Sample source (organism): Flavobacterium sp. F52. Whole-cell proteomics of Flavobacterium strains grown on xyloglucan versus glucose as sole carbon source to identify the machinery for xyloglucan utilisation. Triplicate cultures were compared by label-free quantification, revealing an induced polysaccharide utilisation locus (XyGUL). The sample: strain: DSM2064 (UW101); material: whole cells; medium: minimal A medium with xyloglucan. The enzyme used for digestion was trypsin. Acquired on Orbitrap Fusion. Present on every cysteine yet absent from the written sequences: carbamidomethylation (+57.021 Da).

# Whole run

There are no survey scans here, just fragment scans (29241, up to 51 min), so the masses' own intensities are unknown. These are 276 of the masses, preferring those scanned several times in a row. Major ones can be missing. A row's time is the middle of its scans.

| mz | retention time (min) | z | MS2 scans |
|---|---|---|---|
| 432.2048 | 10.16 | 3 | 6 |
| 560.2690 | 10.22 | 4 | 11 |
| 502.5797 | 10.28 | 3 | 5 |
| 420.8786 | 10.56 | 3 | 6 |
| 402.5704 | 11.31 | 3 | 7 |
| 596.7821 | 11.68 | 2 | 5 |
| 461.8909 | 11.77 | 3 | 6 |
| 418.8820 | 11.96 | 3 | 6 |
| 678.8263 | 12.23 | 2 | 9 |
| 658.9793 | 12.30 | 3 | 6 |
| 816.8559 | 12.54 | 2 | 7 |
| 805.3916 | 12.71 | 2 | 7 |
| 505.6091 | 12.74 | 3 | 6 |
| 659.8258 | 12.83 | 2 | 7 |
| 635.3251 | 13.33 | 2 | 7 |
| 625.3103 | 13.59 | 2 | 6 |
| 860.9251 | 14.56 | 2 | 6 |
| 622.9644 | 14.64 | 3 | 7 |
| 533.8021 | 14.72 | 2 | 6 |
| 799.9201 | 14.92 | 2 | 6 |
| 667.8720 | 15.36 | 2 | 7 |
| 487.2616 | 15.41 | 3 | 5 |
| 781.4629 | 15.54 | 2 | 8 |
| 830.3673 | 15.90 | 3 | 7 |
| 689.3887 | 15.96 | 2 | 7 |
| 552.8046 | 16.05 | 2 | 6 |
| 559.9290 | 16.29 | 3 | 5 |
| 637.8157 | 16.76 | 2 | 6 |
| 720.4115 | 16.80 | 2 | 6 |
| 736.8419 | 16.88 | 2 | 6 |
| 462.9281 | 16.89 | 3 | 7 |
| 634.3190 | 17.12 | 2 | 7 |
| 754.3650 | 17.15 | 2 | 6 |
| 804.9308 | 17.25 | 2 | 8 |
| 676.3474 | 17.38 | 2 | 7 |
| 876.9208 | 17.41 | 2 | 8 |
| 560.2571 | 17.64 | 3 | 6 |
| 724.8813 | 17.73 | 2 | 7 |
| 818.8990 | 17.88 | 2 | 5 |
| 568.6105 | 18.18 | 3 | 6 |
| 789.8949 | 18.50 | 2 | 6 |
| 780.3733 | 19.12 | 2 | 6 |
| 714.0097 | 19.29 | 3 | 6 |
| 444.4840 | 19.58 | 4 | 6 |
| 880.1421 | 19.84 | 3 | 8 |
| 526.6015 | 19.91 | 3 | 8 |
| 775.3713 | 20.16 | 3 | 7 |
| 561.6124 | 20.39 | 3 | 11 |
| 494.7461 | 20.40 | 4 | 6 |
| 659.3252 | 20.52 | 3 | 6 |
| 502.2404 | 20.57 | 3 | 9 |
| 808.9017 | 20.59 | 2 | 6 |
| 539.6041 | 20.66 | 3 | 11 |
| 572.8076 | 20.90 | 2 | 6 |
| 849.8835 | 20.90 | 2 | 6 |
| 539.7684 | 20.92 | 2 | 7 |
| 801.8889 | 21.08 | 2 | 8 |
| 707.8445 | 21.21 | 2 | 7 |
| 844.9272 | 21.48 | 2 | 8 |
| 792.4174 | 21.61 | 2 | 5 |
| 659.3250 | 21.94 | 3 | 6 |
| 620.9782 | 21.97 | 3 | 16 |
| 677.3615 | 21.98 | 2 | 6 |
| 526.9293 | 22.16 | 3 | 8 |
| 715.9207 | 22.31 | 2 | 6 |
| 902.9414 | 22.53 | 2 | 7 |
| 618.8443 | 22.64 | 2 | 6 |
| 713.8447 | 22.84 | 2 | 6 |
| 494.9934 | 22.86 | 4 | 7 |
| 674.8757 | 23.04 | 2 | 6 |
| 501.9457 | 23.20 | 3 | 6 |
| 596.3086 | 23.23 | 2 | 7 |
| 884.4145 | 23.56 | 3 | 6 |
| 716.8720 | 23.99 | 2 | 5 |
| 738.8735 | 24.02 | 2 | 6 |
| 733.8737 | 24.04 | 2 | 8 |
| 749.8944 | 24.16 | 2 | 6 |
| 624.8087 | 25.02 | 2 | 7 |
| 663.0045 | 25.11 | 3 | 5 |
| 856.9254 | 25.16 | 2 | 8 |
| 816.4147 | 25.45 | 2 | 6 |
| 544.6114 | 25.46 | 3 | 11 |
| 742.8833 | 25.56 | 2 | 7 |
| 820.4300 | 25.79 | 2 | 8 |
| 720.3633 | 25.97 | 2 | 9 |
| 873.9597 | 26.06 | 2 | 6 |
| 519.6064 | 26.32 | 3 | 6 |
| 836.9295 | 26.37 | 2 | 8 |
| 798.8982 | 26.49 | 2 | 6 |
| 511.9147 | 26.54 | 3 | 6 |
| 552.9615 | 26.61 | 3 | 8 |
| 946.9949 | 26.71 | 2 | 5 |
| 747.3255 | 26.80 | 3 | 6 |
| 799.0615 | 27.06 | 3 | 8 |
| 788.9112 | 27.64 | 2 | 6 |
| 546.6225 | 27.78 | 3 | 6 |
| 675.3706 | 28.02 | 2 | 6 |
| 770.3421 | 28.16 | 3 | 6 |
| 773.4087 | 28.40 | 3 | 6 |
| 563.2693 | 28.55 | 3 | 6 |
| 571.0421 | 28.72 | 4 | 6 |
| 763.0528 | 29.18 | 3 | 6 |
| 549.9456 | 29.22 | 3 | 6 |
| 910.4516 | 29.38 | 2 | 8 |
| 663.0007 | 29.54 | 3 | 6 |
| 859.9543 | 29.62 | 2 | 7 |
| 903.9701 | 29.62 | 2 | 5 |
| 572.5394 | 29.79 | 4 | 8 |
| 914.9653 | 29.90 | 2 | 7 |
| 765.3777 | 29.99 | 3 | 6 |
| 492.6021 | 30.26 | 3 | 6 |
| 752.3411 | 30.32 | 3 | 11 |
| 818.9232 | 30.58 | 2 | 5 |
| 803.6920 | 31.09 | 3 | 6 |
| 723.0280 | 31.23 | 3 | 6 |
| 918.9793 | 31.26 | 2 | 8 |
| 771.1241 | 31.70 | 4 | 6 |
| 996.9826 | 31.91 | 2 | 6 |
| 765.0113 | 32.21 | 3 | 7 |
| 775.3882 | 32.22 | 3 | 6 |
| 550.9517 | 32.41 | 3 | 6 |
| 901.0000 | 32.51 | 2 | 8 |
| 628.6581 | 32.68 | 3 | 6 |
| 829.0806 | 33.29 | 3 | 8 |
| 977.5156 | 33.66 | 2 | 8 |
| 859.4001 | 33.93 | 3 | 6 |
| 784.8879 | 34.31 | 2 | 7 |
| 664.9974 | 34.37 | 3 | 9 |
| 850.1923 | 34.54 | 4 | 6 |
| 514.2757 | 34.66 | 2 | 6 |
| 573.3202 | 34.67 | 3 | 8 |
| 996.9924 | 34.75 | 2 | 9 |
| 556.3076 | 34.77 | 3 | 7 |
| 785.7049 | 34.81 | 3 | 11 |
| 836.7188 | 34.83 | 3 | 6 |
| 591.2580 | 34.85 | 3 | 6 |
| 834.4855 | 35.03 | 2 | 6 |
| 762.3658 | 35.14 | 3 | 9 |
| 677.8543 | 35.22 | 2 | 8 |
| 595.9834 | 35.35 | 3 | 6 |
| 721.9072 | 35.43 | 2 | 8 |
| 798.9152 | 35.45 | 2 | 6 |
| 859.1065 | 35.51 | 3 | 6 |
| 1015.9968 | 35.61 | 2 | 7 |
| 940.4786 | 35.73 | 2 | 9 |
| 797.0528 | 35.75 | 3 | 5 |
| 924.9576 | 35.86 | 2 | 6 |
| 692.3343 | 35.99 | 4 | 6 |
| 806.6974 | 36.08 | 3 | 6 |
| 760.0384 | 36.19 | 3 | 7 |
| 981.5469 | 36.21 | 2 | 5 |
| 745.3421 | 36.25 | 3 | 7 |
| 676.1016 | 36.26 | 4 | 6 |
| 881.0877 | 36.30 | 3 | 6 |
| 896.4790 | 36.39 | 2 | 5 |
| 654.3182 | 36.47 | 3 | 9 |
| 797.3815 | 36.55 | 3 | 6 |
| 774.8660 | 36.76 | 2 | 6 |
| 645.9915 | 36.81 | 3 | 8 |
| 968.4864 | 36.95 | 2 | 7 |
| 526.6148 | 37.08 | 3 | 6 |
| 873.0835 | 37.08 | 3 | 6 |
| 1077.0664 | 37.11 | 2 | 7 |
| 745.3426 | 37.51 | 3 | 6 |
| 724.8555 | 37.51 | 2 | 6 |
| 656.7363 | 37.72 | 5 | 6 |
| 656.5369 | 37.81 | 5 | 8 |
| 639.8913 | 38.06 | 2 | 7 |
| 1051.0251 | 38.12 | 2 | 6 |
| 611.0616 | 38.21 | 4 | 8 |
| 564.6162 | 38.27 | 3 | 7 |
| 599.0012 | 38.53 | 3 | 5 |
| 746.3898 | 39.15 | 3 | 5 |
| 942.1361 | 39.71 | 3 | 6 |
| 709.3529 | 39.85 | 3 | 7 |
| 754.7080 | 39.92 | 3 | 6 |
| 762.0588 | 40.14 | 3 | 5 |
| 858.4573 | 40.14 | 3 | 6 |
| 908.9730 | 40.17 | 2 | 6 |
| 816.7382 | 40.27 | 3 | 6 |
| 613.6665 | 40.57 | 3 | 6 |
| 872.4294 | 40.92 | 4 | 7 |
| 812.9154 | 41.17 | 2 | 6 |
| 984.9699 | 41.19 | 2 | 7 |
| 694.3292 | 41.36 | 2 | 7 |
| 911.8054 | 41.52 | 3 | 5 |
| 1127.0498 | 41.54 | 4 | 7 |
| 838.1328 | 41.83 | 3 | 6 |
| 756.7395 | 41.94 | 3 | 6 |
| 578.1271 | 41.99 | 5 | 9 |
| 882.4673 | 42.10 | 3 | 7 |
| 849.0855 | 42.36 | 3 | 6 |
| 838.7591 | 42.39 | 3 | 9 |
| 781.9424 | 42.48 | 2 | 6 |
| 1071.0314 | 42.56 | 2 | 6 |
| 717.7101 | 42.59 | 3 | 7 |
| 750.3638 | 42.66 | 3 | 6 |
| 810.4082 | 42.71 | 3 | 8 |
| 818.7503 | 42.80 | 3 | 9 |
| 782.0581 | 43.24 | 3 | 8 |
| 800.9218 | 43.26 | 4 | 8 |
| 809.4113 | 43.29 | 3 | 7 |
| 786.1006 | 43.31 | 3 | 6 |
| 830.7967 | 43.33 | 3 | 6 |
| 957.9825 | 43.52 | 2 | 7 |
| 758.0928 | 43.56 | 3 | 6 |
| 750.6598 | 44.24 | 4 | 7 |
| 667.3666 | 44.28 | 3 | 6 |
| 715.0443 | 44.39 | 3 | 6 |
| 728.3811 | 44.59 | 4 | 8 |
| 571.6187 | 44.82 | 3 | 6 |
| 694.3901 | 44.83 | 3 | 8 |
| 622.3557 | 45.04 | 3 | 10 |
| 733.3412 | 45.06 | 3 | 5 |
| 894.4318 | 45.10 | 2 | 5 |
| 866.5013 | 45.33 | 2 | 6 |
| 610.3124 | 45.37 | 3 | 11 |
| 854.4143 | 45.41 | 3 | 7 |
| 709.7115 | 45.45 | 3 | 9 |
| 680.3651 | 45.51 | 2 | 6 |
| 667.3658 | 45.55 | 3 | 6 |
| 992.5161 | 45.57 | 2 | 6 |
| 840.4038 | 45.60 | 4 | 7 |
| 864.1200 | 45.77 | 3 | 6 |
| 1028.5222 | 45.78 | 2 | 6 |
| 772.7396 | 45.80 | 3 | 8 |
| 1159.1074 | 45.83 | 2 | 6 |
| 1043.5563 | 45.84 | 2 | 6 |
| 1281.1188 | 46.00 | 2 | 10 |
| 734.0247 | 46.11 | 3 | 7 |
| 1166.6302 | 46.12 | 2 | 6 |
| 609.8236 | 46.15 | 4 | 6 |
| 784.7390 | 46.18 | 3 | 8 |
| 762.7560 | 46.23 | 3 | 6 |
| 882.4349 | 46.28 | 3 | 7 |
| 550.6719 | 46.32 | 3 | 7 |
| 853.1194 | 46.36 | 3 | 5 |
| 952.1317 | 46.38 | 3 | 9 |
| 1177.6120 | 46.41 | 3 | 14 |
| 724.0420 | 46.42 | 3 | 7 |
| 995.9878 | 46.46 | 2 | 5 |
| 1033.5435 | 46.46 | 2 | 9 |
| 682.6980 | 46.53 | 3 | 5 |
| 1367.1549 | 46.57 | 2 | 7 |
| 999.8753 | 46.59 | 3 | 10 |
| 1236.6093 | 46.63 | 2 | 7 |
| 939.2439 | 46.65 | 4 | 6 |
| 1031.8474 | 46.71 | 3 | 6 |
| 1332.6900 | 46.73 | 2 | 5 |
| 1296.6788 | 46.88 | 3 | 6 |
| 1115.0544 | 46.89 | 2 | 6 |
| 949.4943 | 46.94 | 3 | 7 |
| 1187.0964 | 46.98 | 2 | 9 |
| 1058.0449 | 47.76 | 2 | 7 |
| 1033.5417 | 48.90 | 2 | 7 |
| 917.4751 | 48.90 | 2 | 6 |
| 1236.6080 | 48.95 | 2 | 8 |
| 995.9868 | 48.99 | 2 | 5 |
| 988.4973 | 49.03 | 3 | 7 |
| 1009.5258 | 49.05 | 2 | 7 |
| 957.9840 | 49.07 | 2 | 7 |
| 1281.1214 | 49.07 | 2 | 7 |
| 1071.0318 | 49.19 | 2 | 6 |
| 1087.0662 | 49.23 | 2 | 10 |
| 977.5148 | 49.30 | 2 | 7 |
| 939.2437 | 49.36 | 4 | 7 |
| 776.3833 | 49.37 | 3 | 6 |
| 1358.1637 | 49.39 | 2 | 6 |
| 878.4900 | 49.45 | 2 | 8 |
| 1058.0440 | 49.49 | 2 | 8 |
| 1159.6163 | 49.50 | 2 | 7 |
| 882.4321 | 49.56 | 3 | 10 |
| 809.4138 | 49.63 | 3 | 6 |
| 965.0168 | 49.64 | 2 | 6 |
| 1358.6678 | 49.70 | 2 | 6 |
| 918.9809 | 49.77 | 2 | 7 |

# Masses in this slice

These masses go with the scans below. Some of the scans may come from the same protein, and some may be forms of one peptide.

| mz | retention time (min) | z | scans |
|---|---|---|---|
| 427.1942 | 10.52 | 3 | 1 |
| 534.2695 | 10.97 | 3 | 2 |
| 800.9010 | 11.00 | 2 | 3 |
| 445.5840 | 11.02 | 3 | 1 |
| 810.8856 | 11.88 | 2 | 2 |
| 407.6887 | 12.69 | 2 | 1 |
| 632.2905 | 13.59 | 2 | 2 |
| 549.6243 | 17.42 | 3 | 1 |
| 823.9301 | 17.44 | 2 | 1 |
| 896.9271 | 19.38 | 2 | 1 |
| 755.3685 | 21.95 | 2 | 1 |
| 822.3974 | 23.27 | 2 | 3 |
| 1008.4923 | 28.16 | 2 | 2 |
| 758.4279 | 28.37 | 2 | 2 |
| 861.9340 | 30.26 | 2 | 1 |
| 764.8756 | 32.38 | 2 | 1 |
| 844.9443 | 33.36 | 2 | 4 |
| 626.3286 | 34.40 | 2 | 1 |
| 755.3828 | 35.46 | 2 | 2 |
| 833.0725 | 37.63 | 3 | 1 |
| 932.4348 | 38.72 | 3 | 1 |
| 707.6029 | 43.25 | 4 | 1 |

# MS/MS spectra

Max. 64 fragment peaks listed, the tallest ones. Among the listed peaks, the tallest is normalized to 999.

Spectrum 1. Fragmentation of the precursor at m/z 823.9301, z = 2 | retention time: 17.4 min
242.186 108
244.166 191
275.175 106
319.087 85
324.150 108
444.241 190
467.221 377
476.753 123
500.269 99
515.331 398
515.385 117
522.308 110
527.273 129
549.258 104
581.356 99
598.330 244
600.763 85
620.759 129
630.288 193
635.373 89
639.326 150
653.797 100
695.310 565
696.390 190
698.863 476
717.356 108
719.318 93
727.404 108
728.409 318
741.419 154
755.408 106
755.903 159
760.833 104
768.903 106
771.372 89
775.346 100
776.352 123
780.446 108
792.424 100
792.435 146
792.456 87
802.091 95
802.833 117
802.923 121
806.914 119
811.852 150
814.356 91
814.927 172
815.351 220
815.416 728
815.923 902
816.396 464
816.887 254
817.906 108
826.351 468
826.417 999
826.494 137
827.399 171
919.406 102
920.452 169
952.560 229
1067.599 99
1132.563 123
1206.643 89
Explained peaks:
  515.33 y4
  727.40 y6 +PD
  952.56 y8 +PK
  698.86 y12(2+)
  755.41 y13(2+) +I
  467.22 b4
  695.31 b6 +NN
  920.45 b8 +PK
  639.33 y11-18(2+)
  775.35 b7-17
  814.93 p-18(2+)
  815.42 p-17(2+)
  755.90 y13(2+)+i
  815.92 p-17(2+)+i
Suggested sequence: HITDNNPKPDLNIR
Estimated confidence: 0.90

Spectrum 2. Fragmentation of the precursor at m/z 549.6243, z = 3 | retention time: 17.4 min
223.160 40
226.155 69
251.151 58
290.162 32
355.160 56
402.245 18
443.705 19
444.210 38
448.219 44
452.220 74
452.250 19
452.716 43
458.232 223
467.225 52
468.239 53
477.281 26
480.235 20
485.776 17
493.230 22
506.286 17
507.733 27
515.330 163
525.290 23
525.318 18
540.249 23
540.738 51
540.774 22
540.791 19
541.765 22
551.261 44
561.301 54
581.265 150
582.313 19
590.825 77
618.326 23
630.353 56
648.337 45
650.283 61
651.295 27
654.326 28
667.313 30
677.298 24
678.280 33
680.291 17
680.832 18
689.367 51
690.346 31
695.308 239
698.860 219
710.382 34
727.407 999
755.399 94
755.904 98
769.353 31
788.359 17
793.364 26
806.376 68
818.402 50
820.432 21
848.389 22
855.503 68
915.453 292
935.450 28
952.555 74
Same neutral mass as scan 1, at another charge and at about the same time. Shared peaks include that scan's b4, b6, y4, y6, y8, y12(2+) and y13(2+).
Explained peaks:
  402.25 y3 +NIR
  515.33 y4 +L
  630.35 y5 +D
  727.41 y6 +P
  855.50 y7 +K
  952.56 y8 +P
  590.83 y10(2+) +NN
  648.34 y11(2+) +D
  698.86 y12(2+) +T
  755.40 y13(2+) +I
  251.15 b2 +HI
  467.23 b4 +TD
  581.27 b5 +N
  695.31 b6 +N
  710.38 y6-17
  525.29 y9-17(2+)
  582.31 y10-17(2+)
  690.35 y12-17(2+)
  677.30 b6-18
  678.28 b6-17
  452.22 b8-17(2+)
  667.31 a6
  226.16 int(PK)
  444.21 int(ITDN)
  755.90 y13(2+)+i
Suggested sequence: HITDNNPKPDLNIR
Estimated confidence: 0.99

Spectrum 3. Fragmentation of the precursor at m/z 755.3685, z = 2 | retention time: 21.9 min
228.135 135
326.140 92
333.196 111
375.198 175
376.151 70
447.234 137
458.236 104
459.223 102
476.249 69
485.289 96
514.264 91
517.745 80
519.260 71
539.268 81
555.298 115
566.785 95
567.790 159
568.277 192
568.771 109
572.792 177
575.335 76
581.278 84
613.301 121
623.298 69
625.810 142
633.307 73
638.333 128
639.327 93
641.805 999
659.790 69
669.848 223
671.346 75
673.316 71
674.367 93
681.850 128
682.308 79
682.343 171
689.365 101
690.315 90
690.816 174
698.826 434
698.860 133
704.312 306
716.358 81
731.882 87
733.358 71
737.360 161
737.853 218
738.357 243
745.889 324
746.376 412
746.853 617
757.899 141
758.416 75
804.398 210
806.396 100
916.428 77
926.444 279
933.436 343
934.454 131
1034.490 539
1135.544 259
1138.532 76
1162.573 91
Explained peaks:
  333.20 y2 +WK
  447.23 y3 +N
  575.34 y4 +K
  689.37 y5 +N
  804.40 y6 +D
  933.44 y7 +E
  1034.49 y8 +T
  517.75 y8(2+)
  1135.54 y9 +T
  568.28 y9(2+)
  641.81 y10(2+) +F
  698.83 y11(2+) +N
  228.14 b2 +LN
  375.20 b3 +F
  476.25 b4 +T
  682.31 b11(2+)
  916.43 y7-17
  690.32 y11-17(2+)
  458.24 b4-18
  459.22 b4-17
  673.32 b11-18(2+)
  746.38 p-18(2+)
  746.85 p-17(2+)
Suggested sequence: LNFTTEDNKNWK
Estimated confidence: 0.99

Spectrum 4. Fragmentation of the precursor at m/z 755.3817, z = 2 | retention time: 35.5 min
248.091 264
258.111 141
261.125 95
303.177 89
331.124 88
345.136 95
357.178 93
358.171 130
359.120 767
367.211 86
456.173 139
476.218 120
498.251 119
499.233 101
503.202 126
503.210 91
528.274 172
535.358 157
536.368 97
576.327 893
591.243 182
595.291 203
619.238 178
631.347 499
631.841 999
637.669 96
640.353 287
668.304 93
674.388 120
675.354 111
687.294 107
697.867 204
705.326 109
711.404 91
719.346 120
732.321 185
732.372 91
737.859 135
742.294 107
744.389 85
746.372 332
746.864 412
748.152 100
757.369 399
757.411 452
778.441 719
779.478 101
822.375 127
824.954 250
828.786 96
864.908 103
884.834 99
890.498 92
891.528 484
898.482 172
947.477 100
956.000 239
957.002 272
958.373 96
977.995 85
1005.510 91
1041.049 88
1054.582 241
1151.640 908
Explained peaks: none
Suggested sequence: unknown

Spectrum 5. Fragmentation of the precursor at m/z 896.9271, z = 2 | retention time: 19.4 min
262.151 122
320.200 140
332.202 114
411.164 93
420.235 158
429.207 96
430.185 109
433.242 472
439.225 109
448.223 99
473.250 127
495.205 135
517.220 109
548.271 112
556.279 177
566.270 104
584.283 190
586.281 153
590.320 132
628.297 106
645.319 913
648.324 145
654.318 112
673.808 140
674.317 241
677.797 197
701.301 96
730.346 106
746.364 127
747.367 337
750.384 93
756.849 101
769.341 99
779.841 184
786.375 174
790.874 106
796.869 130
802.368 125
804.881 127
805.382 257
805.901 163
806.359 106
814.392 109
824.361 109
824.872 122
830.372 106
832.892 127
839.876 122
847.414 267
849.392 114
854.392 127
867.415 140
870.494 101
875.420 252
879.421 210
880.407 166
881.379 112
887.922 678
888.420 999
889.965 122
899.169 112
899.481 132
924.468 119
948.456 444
Explained peaks: none
Suggested sequence: unassigned

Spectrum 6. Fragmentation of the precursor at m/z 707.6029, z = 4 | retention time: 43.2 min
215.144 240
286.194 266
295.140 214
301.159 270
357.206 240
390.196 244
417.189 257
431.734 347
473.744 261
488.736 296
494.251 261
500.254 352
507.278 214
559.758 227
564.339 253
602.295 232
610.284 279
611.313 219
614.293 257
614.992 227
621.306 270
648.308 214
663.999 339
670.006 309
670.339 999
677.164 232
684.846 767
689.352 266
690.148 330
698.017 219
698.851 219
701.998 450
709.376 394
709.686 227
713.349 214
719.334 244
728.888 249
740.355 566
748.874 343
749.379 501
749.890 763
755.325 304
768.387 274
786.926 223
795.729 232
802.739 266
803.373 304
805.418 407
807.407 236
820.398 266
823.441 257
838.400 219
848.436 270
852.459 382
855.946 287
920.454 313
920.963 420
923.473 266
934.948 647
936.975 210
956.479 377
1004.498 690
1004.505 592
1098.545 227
Explained peaks:
  611.31 y10(2+)
  684.85 y11(2+) +F
  748.87 y12(2+) +Q
  805.42 y13(2+) +I
  855.95 y14(2+) +T
  920.45 y15(2+) +E
  1004.51 y17(2+) +PA
  670.01 y17(3+)
  1098.55 y19(2+) +ST
  390.20 b3 +EIF
  719.33 b6 +QNS
  488.74 y8-17(2+)
  740.36 y12-17(2+)
  500.25 b4-18
  614.29 b5-18
  749.38 y12(2+)+i
  920.96 y15(2+)+i
Suggested sequence: EIFQNSTPAETIQFVEDAFKDNKR
Estimated confidence: 0.90

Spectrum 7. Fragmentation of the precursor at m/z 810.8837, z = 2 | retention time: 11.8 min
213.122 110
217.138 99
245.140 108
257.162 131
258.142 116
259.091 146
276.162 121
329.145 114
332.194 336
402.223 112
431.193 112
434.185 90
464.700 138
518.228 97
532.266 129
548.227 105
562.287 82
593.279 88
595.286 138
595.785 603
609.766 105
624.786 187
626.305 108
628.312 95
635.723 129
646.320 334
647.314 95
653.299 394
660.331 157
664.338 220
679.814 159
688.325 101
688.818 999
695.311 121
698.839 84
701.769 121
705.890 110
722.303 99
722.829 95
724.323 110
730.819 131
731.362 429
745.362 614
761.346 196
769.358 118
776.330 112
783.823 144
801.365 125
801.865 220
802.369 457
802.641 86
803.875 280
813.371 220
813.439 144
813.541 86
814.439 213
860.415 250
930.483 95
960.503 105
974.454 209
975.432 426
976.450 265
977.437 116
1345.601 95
Explained peaks:
  332.19 y3 +GQK
  532.27 y5 +EA
  660.33 y6 +Q
  731.36 y7 +A
  860.42 y8 +E
  974.45 y9 +N
  595.29 y11(2+) +SK
  688.33 y13(2+) +AD
  431.19 b4
  518.23 b5 +S
  646.32 b6 +K
  1345.60 b13
  257.16 y2-18
  258.14 y2-17
  679.81 y13-17(2+)
  628.31 b6-18
  217.14 a2
  801.87 p-17(2+)
  329.15 int(EAQ)
  595.79 y11(2+)+i
  802.37 p-17(2+)+i
Suggested sequence: MIADSKNEAQEAGQK with an M+1 precursor
Estimated confidence: 0.90

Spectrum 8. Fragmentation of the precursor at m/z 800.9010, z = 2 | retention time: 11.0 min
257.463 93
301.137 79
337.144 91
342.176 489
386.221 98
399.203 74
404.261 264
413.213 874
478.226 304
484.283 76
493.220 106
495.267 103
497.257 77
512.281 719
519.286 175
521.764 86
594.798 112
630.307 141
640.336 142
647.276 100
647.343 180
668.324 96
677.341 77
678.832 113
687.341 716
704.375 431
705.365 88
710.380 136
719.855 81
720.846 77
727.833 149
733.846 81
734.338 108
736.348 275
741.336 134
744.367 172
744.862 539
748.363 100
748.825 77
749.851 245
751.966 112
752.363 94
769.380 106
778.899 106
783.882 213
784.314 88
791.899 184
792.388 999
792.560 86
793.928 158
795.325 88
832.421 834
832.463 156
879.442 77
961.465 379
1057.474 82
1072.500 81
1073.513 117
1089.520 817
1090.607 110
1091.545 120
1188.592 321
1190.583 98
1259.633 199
Explained peaks:
  404.26 y3 +TKR
  519.29 y4 +D
  647.34 y5 +Q
  704.38 y6 +G
  832.42 y7 +Q
  961.47 y8 +E
  1089.52 y9 +Q
  1188.59 y10 +V
  594.80 y10(2+)
  1259.63 y11 +A
  687.34 y12(2+) +N
  744.37 y13(2+) +N
  342.18 b3 +LNN
  413.21 b4 +A
  512.28 b5 +V
  640.34 b6 +Q
  769.38 b7 +E
  1072.50 y9-17
  678.83 y12-17(2+)
  752.36 b7-17
  879.44 b8-18
  484.28 a5
  791.90 p-18(2+)
  792.39 p-17(2+)
Suggested sequence: LNNAVQEQGQDTKR
Estimated confidence: 0.99

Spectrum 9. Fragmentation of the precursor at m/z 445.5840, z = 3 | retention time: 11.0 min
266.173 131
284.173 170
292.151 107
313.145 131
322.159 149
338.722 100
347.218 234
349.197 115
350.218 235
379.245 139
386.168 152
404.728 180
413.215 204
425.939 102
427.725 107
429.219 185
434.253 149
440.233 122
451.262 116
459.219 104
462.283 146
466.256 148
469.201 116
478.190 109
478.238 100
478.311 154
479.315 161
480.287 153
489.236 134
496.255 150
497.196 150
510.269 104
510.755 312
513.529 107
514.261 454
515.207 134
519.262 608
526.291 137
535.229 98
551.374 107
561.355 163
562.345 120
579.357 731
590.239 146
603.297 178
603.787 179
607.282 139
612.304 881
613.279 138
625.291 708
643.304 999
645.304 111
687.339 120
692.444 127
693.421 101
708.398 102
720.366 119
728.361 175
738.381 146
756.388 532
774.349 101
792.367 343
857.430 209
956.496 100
Explained peaks:
  284.17 y2 +HK
  413.22 y3 +E
  514.26 y4 +T
  643.30 y5 +E
  322.16 y5(2+)
  756.39 y6 +L
  857.43 y7 +T
  429.22 y7(2+)
  956.50 y8 +V
  379.25 b3 +KHI
  478.31 b4 +V
  579.36 b5 +T
  692.44 b6 +L
  526.29 b9(2+) +ETE
  496.26 y4-18
  625.29 y5-18
  313.15 y5-18(2+)
  738.38 y6-18
  561.36 b5-18
  562.35 b5-17
  350.22 int(HIV)
  451.26 int(HIVT)
  497.20 int(ETEH)
Suggested sequence: KHIVTLETEHK
Estimated confidence: 0.99

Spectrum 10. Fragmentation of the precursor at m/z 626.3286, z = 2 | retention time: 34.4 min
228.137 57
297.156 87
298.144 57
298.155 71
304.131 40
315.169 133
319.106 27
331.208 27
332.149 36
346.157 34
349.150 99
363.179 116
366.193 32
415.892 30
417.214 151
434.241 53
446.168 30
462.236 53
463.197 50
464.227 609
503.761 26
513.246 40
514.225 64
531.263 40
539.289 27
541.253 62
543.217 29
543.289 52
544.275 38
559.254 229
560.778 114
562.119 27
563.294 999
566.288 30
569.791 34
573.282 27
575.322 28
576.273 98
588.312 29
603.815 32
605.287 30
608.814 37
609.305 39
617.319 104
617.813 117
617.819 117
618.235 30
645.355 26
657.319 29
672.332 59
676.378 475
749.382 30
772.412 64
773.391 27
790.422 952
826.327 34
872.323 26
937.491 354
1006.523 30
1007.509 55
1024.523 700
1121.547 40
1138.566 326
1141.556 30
Explained peaks:
  363.18 y3 +GMR
  464.23 y4 +T
  563.29 y5 +V
  676.38 y6 +L
  790.42 y7 +N
  937.49 y8 +F
  1024.52 y9 +S
  1138.57 y10 +N
  569.79 y10(2+)
  228.14 b2 +IN
  315.17 b3 +S
  462.24 b4 +F
  576.27 b5 +N
  346.16 y3-17
  772.41 y7-18
  773.39 y7-17
  1006.52 y9-18
  1007.51 y9-17
  503.76 y9-18(2+)
  1121.55 y10-17
  560.78 y10-18(2+)
  297.16 b3-18
  298.14 b3-17
  559.25 b5-17
  672.33 b6-17
  434.24 a4
  617.32 p-18(2+)
  617.81 p-17(2+)
  349.15 int(NSF)
  617.82 p-18(2+)+i
Suggested sequence: INSFNLVTGMR
Estimated confidence: 0.99

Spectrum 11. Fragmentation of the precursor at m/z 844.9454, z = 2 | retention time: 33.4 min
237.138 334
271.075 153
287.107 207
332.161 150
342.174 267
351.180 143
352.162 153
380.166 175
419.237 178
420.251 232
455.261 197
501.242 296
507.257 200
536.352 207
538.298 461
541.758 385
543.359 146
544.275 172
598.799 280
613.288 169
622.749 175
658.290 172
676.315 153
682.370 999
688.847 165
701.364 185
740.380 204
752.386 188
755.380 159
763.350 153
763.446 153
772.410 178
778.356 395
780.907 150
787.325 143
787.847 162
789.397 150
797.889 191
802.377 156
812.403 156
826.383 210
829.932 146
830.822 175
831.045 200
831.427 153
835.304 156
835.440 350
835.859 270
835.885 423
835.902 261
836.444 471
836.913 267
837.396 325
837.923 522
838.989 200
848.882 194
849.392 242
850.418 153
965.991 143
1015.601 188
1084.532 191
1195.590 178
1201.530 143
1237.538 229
Explained peaks:
  237.14 b2 +HV
  538.30 b5 +SLT
  541.76 b10(2+)
  1195.59 b11 +L
  419.24 b4-18
  836.44 p-17(2+)
Suggested sequence: HVSLTSEEQALFLSK
Estimated confidence: 0.90
Looks chimeric with: GGLNLSNWAGGDVSDTK/2 at m/z 845.90, with b4 342.17, b5 455.26, y8 778.36, y9 849.39

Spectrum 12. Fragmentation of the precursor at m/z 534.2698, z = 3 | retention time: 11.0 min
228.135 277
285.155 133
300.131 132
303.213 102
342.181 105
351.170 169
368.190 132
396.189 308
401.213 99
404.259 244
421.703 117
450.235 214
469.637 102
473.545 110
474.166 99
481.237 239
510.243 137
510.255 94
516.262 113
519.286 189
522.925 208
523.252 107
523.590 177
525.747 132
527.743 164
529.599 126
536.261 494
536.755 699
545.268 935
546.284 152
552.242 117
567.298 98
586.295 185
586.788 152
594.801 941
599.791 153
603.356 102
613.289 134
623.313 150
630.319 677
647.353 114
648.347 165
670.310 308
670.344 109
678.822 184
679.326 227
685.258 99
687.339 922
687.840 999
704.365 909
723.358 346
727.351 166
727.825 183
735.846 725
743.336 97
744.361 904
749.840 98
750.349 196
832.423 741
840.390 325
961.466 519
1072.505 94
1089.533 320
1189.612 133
Same neutral mass as scan 8, in a different charge state and at about the same time. The peaks in common include scan 8's y5, y6, y7, y8, y9, y10(2+), y12(2+) and y13(2+).
Explained peaks:
  303.21 y2 +KR
  404.26 y3 +T
  519.29 y4 +D
  647.35 y5 +Q
  704.37 y6 +G
  832.42 y7 +Q
  961.47 y8 +E
  481.24 y8(2+)
  1089.53 y9 +Q
  545.27 y9(2+)
  594.80 y10(2+) +V
  630.32 y11(2+) +A
  687.34 y12(2+) +N
  744.36 y13(2+) +N
  228.14 b2 +LN
  342.18 b3 +N
  1072.51 y9-17
  536.26 y9-18(2+)
  536.76 y9-17(2+)
  586.30 y10-17(2+)
  678.82 y12-17(2+)
  735.85 y13-17(2+)
  396.19 b4-17
  623.31 b6-17
  285.16 int(NAV)
  300.13 int(NNA)
  679.33 y12-17(2+)+i
  687.84 y12(2+)+i
Suggested sequence: LNNAVQEQGQDTKR
Estimated confidence: 0.99

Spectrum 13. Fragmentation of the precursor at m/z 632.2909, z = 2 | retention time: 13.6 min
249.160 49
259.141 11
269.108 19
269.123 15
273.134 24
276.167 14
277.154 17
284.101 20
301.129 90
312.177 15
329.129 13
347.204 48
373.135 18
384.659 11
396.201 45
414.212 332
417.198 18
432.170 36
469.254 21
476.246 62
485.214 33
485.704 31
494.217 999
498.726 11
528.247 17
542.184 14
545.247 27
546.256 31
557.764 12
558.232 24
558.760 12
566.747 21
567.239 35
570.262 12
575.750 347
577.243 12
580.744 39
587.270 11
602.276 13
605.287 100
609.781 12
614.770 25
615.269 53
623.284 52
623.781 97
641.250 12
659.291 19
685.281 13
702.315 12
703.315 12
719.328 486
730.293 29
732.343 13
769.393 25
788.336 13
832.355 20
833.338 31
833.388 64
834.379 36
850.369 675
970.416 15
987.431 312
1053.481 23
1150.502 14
Explained peaks:
  276.17 y2 +TR
  347.20 y3 +A
  476.25 y4 +E
  605.29 y5 +E
  719.33 y6 +N
  850.37 y7 +M
  987.43 y8 +H
  494.22 y8(2+)
  1150.50 y9 +Y
  575.75 y9(2+)
  277.15 b2 +IY
  414.21 b3 +H
  545.25 b4 +M
  659.29 b5 +N
  788.34 b6 +E
  587.27 y5-18
  832.36 y7-18
  833.34 y7-17
  485.21 y8-18(2+)
  566.75 y9-18(2+)
  567.24 y9-17(2+)
  259.14 b2-18
  396.20 b3-18
  970.42 b8-18
  485.70 b8-18(2+)
  249.16 a2
  623.28 p-18(2+)
  623.78 p-17(2+)
  269.11 int(HM)
  273.13 int(YH-28)
  301.13 int(YH)
  373.14 int(NEE)
  432.17 int(YHM)
Suggested sequence: IYHMNEEATR
Estimated confidence: 0.99

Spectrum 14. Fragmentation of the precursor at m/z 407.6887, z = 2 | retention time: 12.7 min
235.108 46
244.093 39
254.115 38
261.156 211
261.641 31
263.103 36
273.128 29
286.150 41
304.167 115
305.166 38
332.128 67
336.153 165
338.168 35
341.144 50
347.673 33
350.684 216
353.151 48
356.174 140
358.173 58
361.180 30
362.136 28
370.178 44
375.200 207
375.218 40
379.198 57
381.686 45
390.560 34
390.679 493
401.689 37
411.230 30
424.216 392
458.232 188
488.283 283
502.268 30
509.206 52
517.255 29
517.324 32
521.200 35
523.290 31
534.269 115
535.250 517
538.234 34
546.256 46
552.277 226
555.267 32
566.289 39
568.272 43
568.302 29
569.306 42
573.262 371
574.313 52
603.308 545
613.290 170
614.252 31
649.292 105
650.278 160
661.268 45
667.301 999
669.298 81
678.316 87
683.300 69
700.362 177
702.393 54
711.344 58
Explained peaks:
  261.16 y3 +GGK
  424.22 y4 +Y
  552.28 y5 +Q
  667.30 y6 +D
  263.10 b2 +FD
  535.25 y5-17
  649.29 y6-18
  650.28 y6-17
  235.11 a2
Suggested sequence: FDQYGGK
Estimated confidence: 0.95

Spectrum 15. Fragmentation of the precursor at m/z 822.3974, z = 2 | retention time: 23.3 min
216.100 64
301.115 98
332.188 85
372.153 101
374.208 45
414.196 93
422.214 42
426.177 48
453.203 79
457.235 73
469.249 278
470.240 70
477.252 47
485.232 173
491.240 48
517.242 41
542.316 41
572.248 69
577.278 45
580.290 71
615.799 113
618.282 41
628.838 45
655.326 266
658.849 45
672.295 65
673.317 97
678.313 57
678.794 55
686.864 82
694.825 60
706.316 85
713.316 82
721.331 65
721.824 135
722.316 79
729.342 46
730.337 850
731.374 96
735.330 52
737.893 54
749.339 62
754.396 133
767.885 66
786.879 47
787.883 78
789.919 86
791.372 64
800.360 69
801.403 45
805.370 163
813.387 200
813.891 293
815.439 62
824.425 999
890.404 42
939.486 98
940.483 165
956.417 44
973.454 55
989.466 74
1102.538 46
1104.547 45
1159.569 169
Explained peaks:
  332.19 y3 +GQK
  469.25 y4 +H
  655.33 y5 +W
  754.40 y6 +V
  939.49 y8 +NA
  470.24 y8(2+)
  1102.54 y9 +Y
  1159.57 y10 +G
  580.29 y10(2+)
  615.80 y11(2+) +A
  673.32 y12(2+) +D
  730.34 y13(2+) +N
  786.88 y14(2+) +I
  414.20 b4
  485.23 b5 +A
  890.40 b9
  989.47 b10 +V
  749.34 b14(2+)
  721.33 y13-18(2+)
  721.82 y13-17(2+)
  457.24 a5
  813.39 p-18(2+)
  813.89 p-17(2+)
  301.12 int(NDA)
Suggested sequence: AINDAGYNAVWHGQK
Estimated confidence: 0.99

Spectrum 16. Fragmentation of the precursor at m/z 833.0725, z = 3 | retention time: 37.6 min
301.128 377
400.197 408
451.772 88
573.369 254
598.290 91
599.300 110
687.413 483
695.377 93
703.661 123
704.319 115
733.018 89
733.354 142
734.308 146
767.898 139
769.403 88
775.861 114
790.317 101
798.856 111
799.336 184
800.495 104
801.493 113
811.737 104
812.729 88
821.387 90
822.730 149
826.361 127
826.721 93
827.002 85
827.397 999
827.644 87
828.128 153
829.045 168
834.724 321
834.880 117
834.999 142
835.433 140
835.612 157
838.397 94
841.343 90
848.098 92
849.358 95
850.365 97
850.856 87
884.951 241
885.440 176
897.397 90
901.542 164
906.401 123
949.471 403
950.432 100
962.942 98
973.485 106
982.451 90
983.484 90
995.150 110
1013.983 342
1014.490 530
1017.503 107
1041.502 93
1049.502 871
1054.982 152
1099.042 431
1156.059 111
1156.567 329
Explained peaks:
  573.37 y5
  687.41 y6 +N
  800.50 y7 +I
  901.54 y8 +T
  767.90 y13(2+)
  884.95 y15(2+) +SF
  949.47 y16(2+) +E
  1013.98 y17(2+) +E
  1049.50 y18(2+) +A
  1099.04 y19(2+) +V
  1156.06 y20(2+) +N
  301.13 b2 +WN
  400.20 b3 +V
  734.31 b12(2+)
  849.36 b14(2+) +ET
  1017.50 y18-64(2+)
  790.32 b13-17(2+)
  897.40 b15-17(2+)
  811.74 p-64(3+)
  827.40 p-17(3+)
  1014.49 y17(2+)+i
Suggested sequence: WNVAEESFM(+15.99)KN(+0.98)NETINTLALR
Estimated confidence: 0.55
Close rivals: WNVAEESFM(+15.99)KNN(+0.98)ETINTLALR - 0.40
Positional isomers that this scan does not fully resolve.

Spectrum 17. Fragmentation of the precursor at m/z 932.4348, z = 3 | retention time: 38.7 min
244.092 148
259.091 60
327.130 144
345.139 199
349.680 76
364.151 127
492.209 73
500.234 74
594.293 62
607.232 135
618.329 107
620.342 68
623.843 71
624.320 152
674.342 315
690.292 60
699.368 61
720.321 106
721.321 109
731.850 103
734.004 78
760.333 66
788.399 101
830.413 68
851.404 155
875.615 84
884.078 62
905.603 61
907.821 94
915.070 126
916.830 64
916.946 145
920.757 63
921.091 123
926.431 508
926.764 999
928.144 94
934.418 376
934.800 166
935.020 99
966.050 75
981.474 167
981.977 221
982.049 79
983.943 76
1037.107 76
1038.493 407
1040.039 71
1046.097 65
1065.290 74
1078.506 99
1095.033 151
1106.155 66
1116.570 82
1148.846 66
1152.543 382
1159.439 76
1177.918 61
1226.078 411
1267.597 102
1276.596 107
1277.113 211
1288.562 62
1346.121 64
Explained peaks:
  618.33 y5
  830.41 y7 +PD
  674.34 y11(2+)
  731.85 y12(2+) +D
  788.40 y13(2+) +L
  916.95 y15(2+) +EQ
  981.47 y16(2+) +E
  1038.49 y17(2+) +N
  1095.03 y18(2+) +L
  1152.54 y19(2+) +D
  1226.08 y20(2+) +F
  1276.60 y21(2+) +T
  851.40 y21(3+)
  244.09 b2 +NE
  345.14 b3 +T
  492.21 b4 +F
  607.23 b5 +D
  720.32 b6 +L
  1267.60 y21-18(2+)
  327.13 b3-18
  926.43 p-18(3+)
  926.76 p-17(3+)
  259.09 int(EE)
  364.15 int(TFD)
  500.23 int(EEQL)
  981.98 y16(2+)+i
Suggested sequence: NETFDLNEEQLDTPYRPDGWTVR
Estimated confidence: 0.99

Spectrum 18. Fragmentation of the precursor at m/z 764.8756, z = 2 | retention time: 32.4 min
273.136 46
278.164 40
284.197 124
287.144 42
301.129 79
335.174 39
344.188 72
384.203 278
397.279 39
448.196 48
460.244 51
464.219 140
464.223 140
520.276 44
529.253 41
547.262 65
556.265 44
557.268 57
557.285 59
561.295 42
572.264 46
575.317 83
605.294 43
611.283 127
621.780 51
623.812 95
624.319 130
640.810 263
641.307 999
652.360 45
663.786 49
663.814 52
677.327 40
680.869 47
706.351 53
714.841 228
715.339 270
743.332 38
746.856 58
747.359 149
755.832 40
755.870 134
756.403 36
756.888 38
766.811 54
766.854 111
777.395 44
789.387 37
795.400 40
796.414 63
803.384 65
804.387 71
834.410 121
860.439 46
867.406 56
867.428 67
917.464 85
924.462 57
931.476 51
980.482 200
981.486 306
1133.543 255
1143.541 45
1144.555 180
Explained peaks:
  747.36 y6
  860.44 y7 +I
  755.87 p-18(2+)
Suggested sequence: (-17.03)-QDISELIDSELQR
Estimated confidence: 0.50
Close rivals: something unlisted - 0.50
Looks chimeric with: VFHYGQAIFEGMK/2 at m/z 763.87, with y3 335.17, b3 384.20, y4 464.22, b4 547.26, y5 611.28, b7 803.38, y9 980.48

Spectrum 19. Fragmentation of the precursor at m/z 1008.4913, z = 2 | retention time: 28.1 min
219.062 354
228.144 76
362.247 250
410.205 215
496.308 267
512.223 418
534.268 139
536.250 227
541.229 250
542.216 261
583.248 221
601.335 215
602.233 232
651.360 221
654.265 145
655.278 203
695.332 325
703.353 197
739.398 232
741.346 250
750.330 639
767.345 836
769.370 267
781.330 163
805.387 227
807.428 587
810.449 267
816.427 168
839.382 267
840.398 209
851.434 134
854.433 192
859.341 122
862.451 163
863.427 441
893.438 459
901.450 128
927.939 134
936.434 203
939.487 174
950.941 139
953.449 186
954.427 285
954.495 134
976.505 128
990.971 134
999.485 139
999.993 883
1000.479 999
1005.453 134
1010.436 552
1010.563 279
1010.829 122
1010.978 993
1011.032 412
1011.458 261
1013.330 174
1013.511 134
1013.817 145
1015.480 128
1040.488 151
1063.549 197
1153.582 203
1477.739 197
Explained peaks:
  750.33 y7
  863.43 y8 +I
  976.51 y9 +I
  1063.55 y10 +S
  807.43 y15(2+)
  893.44 y17(2+) +GD
  654.27 b6
  767.35 b7 +I
  953.45 b9 +SV
  1040.49 b10 +S
  1153.58 b11 +I
  936.43 b9-17
  512.22 b10-17(2+)
  999.49 p-18(2+)
  999.99 p-17(2+)
Suggested sequence: VMGDHNISVSIISQGSSER
Estimated confidence: 0.90

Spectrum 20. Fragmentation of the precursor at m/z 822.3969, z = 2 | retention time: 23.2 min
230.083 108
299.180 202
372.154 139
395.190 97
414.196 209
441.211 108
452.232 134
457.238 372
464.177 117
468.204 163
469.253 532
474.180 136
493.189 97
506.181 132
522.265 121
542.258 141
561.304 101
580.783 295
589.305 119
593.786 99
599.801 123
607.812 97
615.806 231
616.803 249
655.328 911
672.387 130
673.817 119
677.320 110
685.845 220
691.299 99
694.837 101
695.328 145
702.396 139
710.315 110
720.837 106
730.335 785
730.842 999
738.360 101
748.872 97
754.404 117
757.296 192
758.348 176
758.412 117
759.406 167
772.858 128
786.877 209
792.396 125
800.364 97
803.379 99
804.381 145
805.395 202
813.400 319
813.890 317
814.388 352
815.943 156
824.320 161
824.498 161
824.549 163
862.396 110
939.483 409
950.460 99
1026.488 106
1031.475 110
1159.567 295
The same precursor as scan 15 and at about the same time. Shared peaks include that scan's y4, y5, y6, y8, y10, y11(2+), y13(2+) and y14(2+).
Explained peaks:
  469.25 y4
  655.33 y5 +W
  754.40 y6 +V
  939.48 y8 +NA
  1159.57 y10 +GY
  615.81 y11(2+) +A
  730.34 y13(2+) +ND
  786.88 y14(2+) +I
  414.20 b4
  542.26 b6 +AG
  452.23 y4-17
  468.20 b5-17
  813.40 p-18(2+)
  813.89 p-17(2+)
  730.84 y13(2+)+i
  814.39 p-17(2+)+i
Suggested sequence: AINDAGYNAVWHGQK
Estimated confidence: 0.99

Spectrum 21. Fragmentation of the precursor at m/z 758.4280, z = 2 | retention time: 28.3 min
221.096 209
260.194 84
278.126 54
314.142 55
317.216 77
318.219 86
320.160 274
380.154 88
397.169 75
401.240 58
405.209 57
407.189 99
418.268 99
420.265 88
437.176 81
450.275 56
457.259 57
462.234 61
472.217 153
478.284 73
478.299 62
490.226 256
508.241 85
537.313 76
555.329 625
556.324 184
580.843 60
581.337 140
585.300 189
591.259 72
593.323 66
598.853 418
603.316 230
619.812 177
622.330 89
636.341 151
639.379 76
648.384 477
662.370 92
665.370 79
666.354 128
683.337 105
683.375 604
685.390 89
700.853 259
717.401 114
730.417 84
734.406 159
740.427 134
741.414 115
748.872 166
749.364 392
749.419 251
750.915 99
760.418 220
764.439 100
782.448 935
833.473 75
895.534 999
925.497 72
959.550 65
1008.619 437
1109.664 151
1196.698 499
Explained peaks:
  260.19 y2 +LK
  418.27 y4 +GT
  555.33 y5 +H
  683.38 y6 +Q
  782.45 y7 +V
  895.53 y8 +L
  1008.62 y9 +I
  1109.66 y10 +T
  1196.70 y11 +S
  598.85 y11(2+)
  648.38 y12(2+) +V
  221.10 b2 +GY
  320.16 b3 +V
  407.19 b4 +S
  508.24 b5 +T
  734.41 b7 +IL
  833.47 b8 +V
  685.39 b13(2+)
  401.24 y4-17
  537.31 y5-18
  665.37 y6-18
  666.35 y6-17
  764.44 y7-18
  639.38 y12-18(2+)
  490.23 b5-18
  603.32 b6-18
  749.42 p-18(2+)
Suggested sequence: GYVSTILVQHGTLK
Estimated confidence: 0.99

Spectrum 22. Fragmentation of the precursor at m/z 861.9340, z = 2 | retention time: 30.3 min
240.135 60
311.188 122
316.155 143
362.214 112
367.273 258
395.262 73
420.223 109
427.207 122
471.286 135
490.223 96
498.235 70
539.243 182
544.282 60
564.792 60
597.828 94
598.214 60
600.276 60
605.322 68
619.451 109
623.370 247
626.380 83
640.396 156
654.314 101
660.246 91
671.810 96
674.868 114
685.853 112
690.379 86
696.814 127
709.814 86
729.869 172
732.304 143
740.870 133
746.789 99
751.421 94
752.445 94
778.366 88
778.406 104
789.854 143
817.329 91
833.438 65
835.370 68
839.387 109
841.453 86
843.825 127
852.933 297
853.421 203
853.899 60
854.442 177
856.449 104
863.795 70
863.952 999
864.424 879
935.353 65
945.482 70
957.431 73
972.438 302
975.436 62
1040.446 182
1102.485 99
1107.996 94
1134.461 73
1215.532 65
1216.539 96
Explained peaks:
  972.44 y8
  1215.53 y10 +DQ
  395.26 b4
  623.37 b6 +ID
  751.42 b7 +Q
  852.93 p-18(2+)
  853.42 p-17(2+)
  1216.54 y10+i
Suggested sequence: APILIDQPEDNLDNR
Estimated confidence: 0.90

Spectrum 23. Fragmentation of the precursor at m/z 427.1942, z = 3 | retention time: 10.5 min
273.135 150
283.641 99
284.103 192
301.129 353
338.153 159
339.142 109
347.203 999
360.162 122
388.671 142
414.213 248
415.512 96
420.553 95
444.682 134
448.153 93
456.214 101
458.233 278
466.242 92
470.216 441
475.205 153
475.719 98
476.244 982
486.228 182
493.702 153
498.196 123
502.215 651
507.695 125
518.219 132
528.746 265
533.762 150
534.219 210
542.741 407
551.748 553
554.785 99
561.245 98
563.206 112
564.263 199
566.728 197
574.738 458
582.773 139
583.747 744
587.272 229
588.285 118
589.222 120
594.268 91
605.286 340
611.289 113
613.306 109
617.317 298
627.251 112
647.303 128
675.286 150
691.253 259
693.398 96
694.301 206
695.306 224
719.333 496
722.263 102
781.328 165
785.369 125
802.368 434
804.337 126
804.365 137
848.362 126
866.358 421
Compared with scan 13, the neutral mass is about 15.99 Da heavier. The peaks in common include that scan's b3, y3, y4, y5 and y6. Moved by the same mass, divided by the ion's charge: scan 13's b4 to 561.25, b5 to 675.29, b6 to 804.34, y7 to 866.36, y8(2+) to 502.22.
Explained peaks:
  347.20 y3 +ATR
  476.24 y4 +E
  605.29 y5 +E
  719.33 y6 +N
  866.36 y7 +M(+15.99)
  502.22 y8(2+) +H
  583.75 y9(2+) +Y
  414.21 b3 +IYH
  561.25 b4 +M(+15.99)
  675.29 b5 +N
  338.15 b5(2+)
  804.34 b6 +E
  458.23 y4-18
  587.27 y5-18
  802.37 y7-64
  848.36 y7-18
  470.22 y8-64(2+)
  551.75 y9-64(2+)
  574.74 y9-18(2+)
  611.29 b5-64
  493.70 b8-18(2+)
  273.14 int(YH-28)
  301.13 int(YH)
Suggested sequence: IYHM(+15.99)NEEATR
Estimated confidence: 0.99

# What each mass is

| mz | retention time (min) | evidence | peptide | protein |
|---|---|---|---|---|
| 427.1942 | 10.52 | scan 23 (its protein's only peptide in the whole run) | IYHM(+15.99)NEEATR | DUF4254 domain-containing protein (A0A246GBN7) (rests on one peptide) |
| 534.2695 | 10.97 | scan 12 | LNNAVQEQGQDTKR | - |
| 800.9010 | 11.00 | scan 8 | LNNAVQEQGQDTKR | - |
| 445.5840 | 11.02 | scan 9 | KHIVTLETEHK | - |
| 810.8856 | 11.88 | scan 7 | MIADSKNEAQEAGQK with an M+1 precursor | atpF |
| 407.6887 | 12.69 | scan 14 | FDQYGGK | - |
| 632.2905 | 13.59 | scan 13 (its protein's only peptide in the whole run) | IYHMNEEATR | DUF4254 domain-containing protein (A0A246GBN7) (rests on one peptide) |
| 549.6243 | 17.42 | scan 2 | HITDNNPKPDLNIR | - |
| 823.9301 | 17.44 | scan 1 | HITDNNPKPDLNIR | - |
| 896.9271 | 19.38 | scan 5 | unknown | - |
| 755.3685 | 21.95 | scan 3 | LNFTTEDNKNWK | - |
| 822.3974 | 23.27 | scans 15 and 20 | AINDAGYNAVWHGQK | - |
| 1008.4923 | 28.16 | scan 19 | VMGDHNISVSIISQGSSER | - |
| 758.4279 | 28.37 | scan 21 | GYVSTILVQHGTLK | - |
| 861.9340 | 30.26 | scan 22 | APILIDQPEDNLDNR | - |
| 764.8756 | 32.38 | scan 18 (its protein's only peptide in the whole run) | (-17.03)-QDISELIDSELQR (only a guess) | Conjugal transfer protein TraG (A0A444VZN6), if the peptide is right (rests on one peptide) |
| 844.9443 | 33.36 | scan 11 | HVSLTSEEQALFLSK | - |
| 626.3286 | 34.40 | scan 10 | INSFNLVTGMR | - |
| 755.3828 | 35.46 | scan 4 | unknown | - |
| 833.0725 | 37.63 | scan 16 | WNVAEESFM(+15.99)KN(+0.98)NETINTLALR (site uncertain) | - |
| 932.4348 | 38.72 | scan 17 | NETFDLNEEQLDTPYRPDGWTVR | - |
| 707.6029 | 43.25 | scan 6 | EIFQNSTPAETIQFVEDAFKDNKR | - |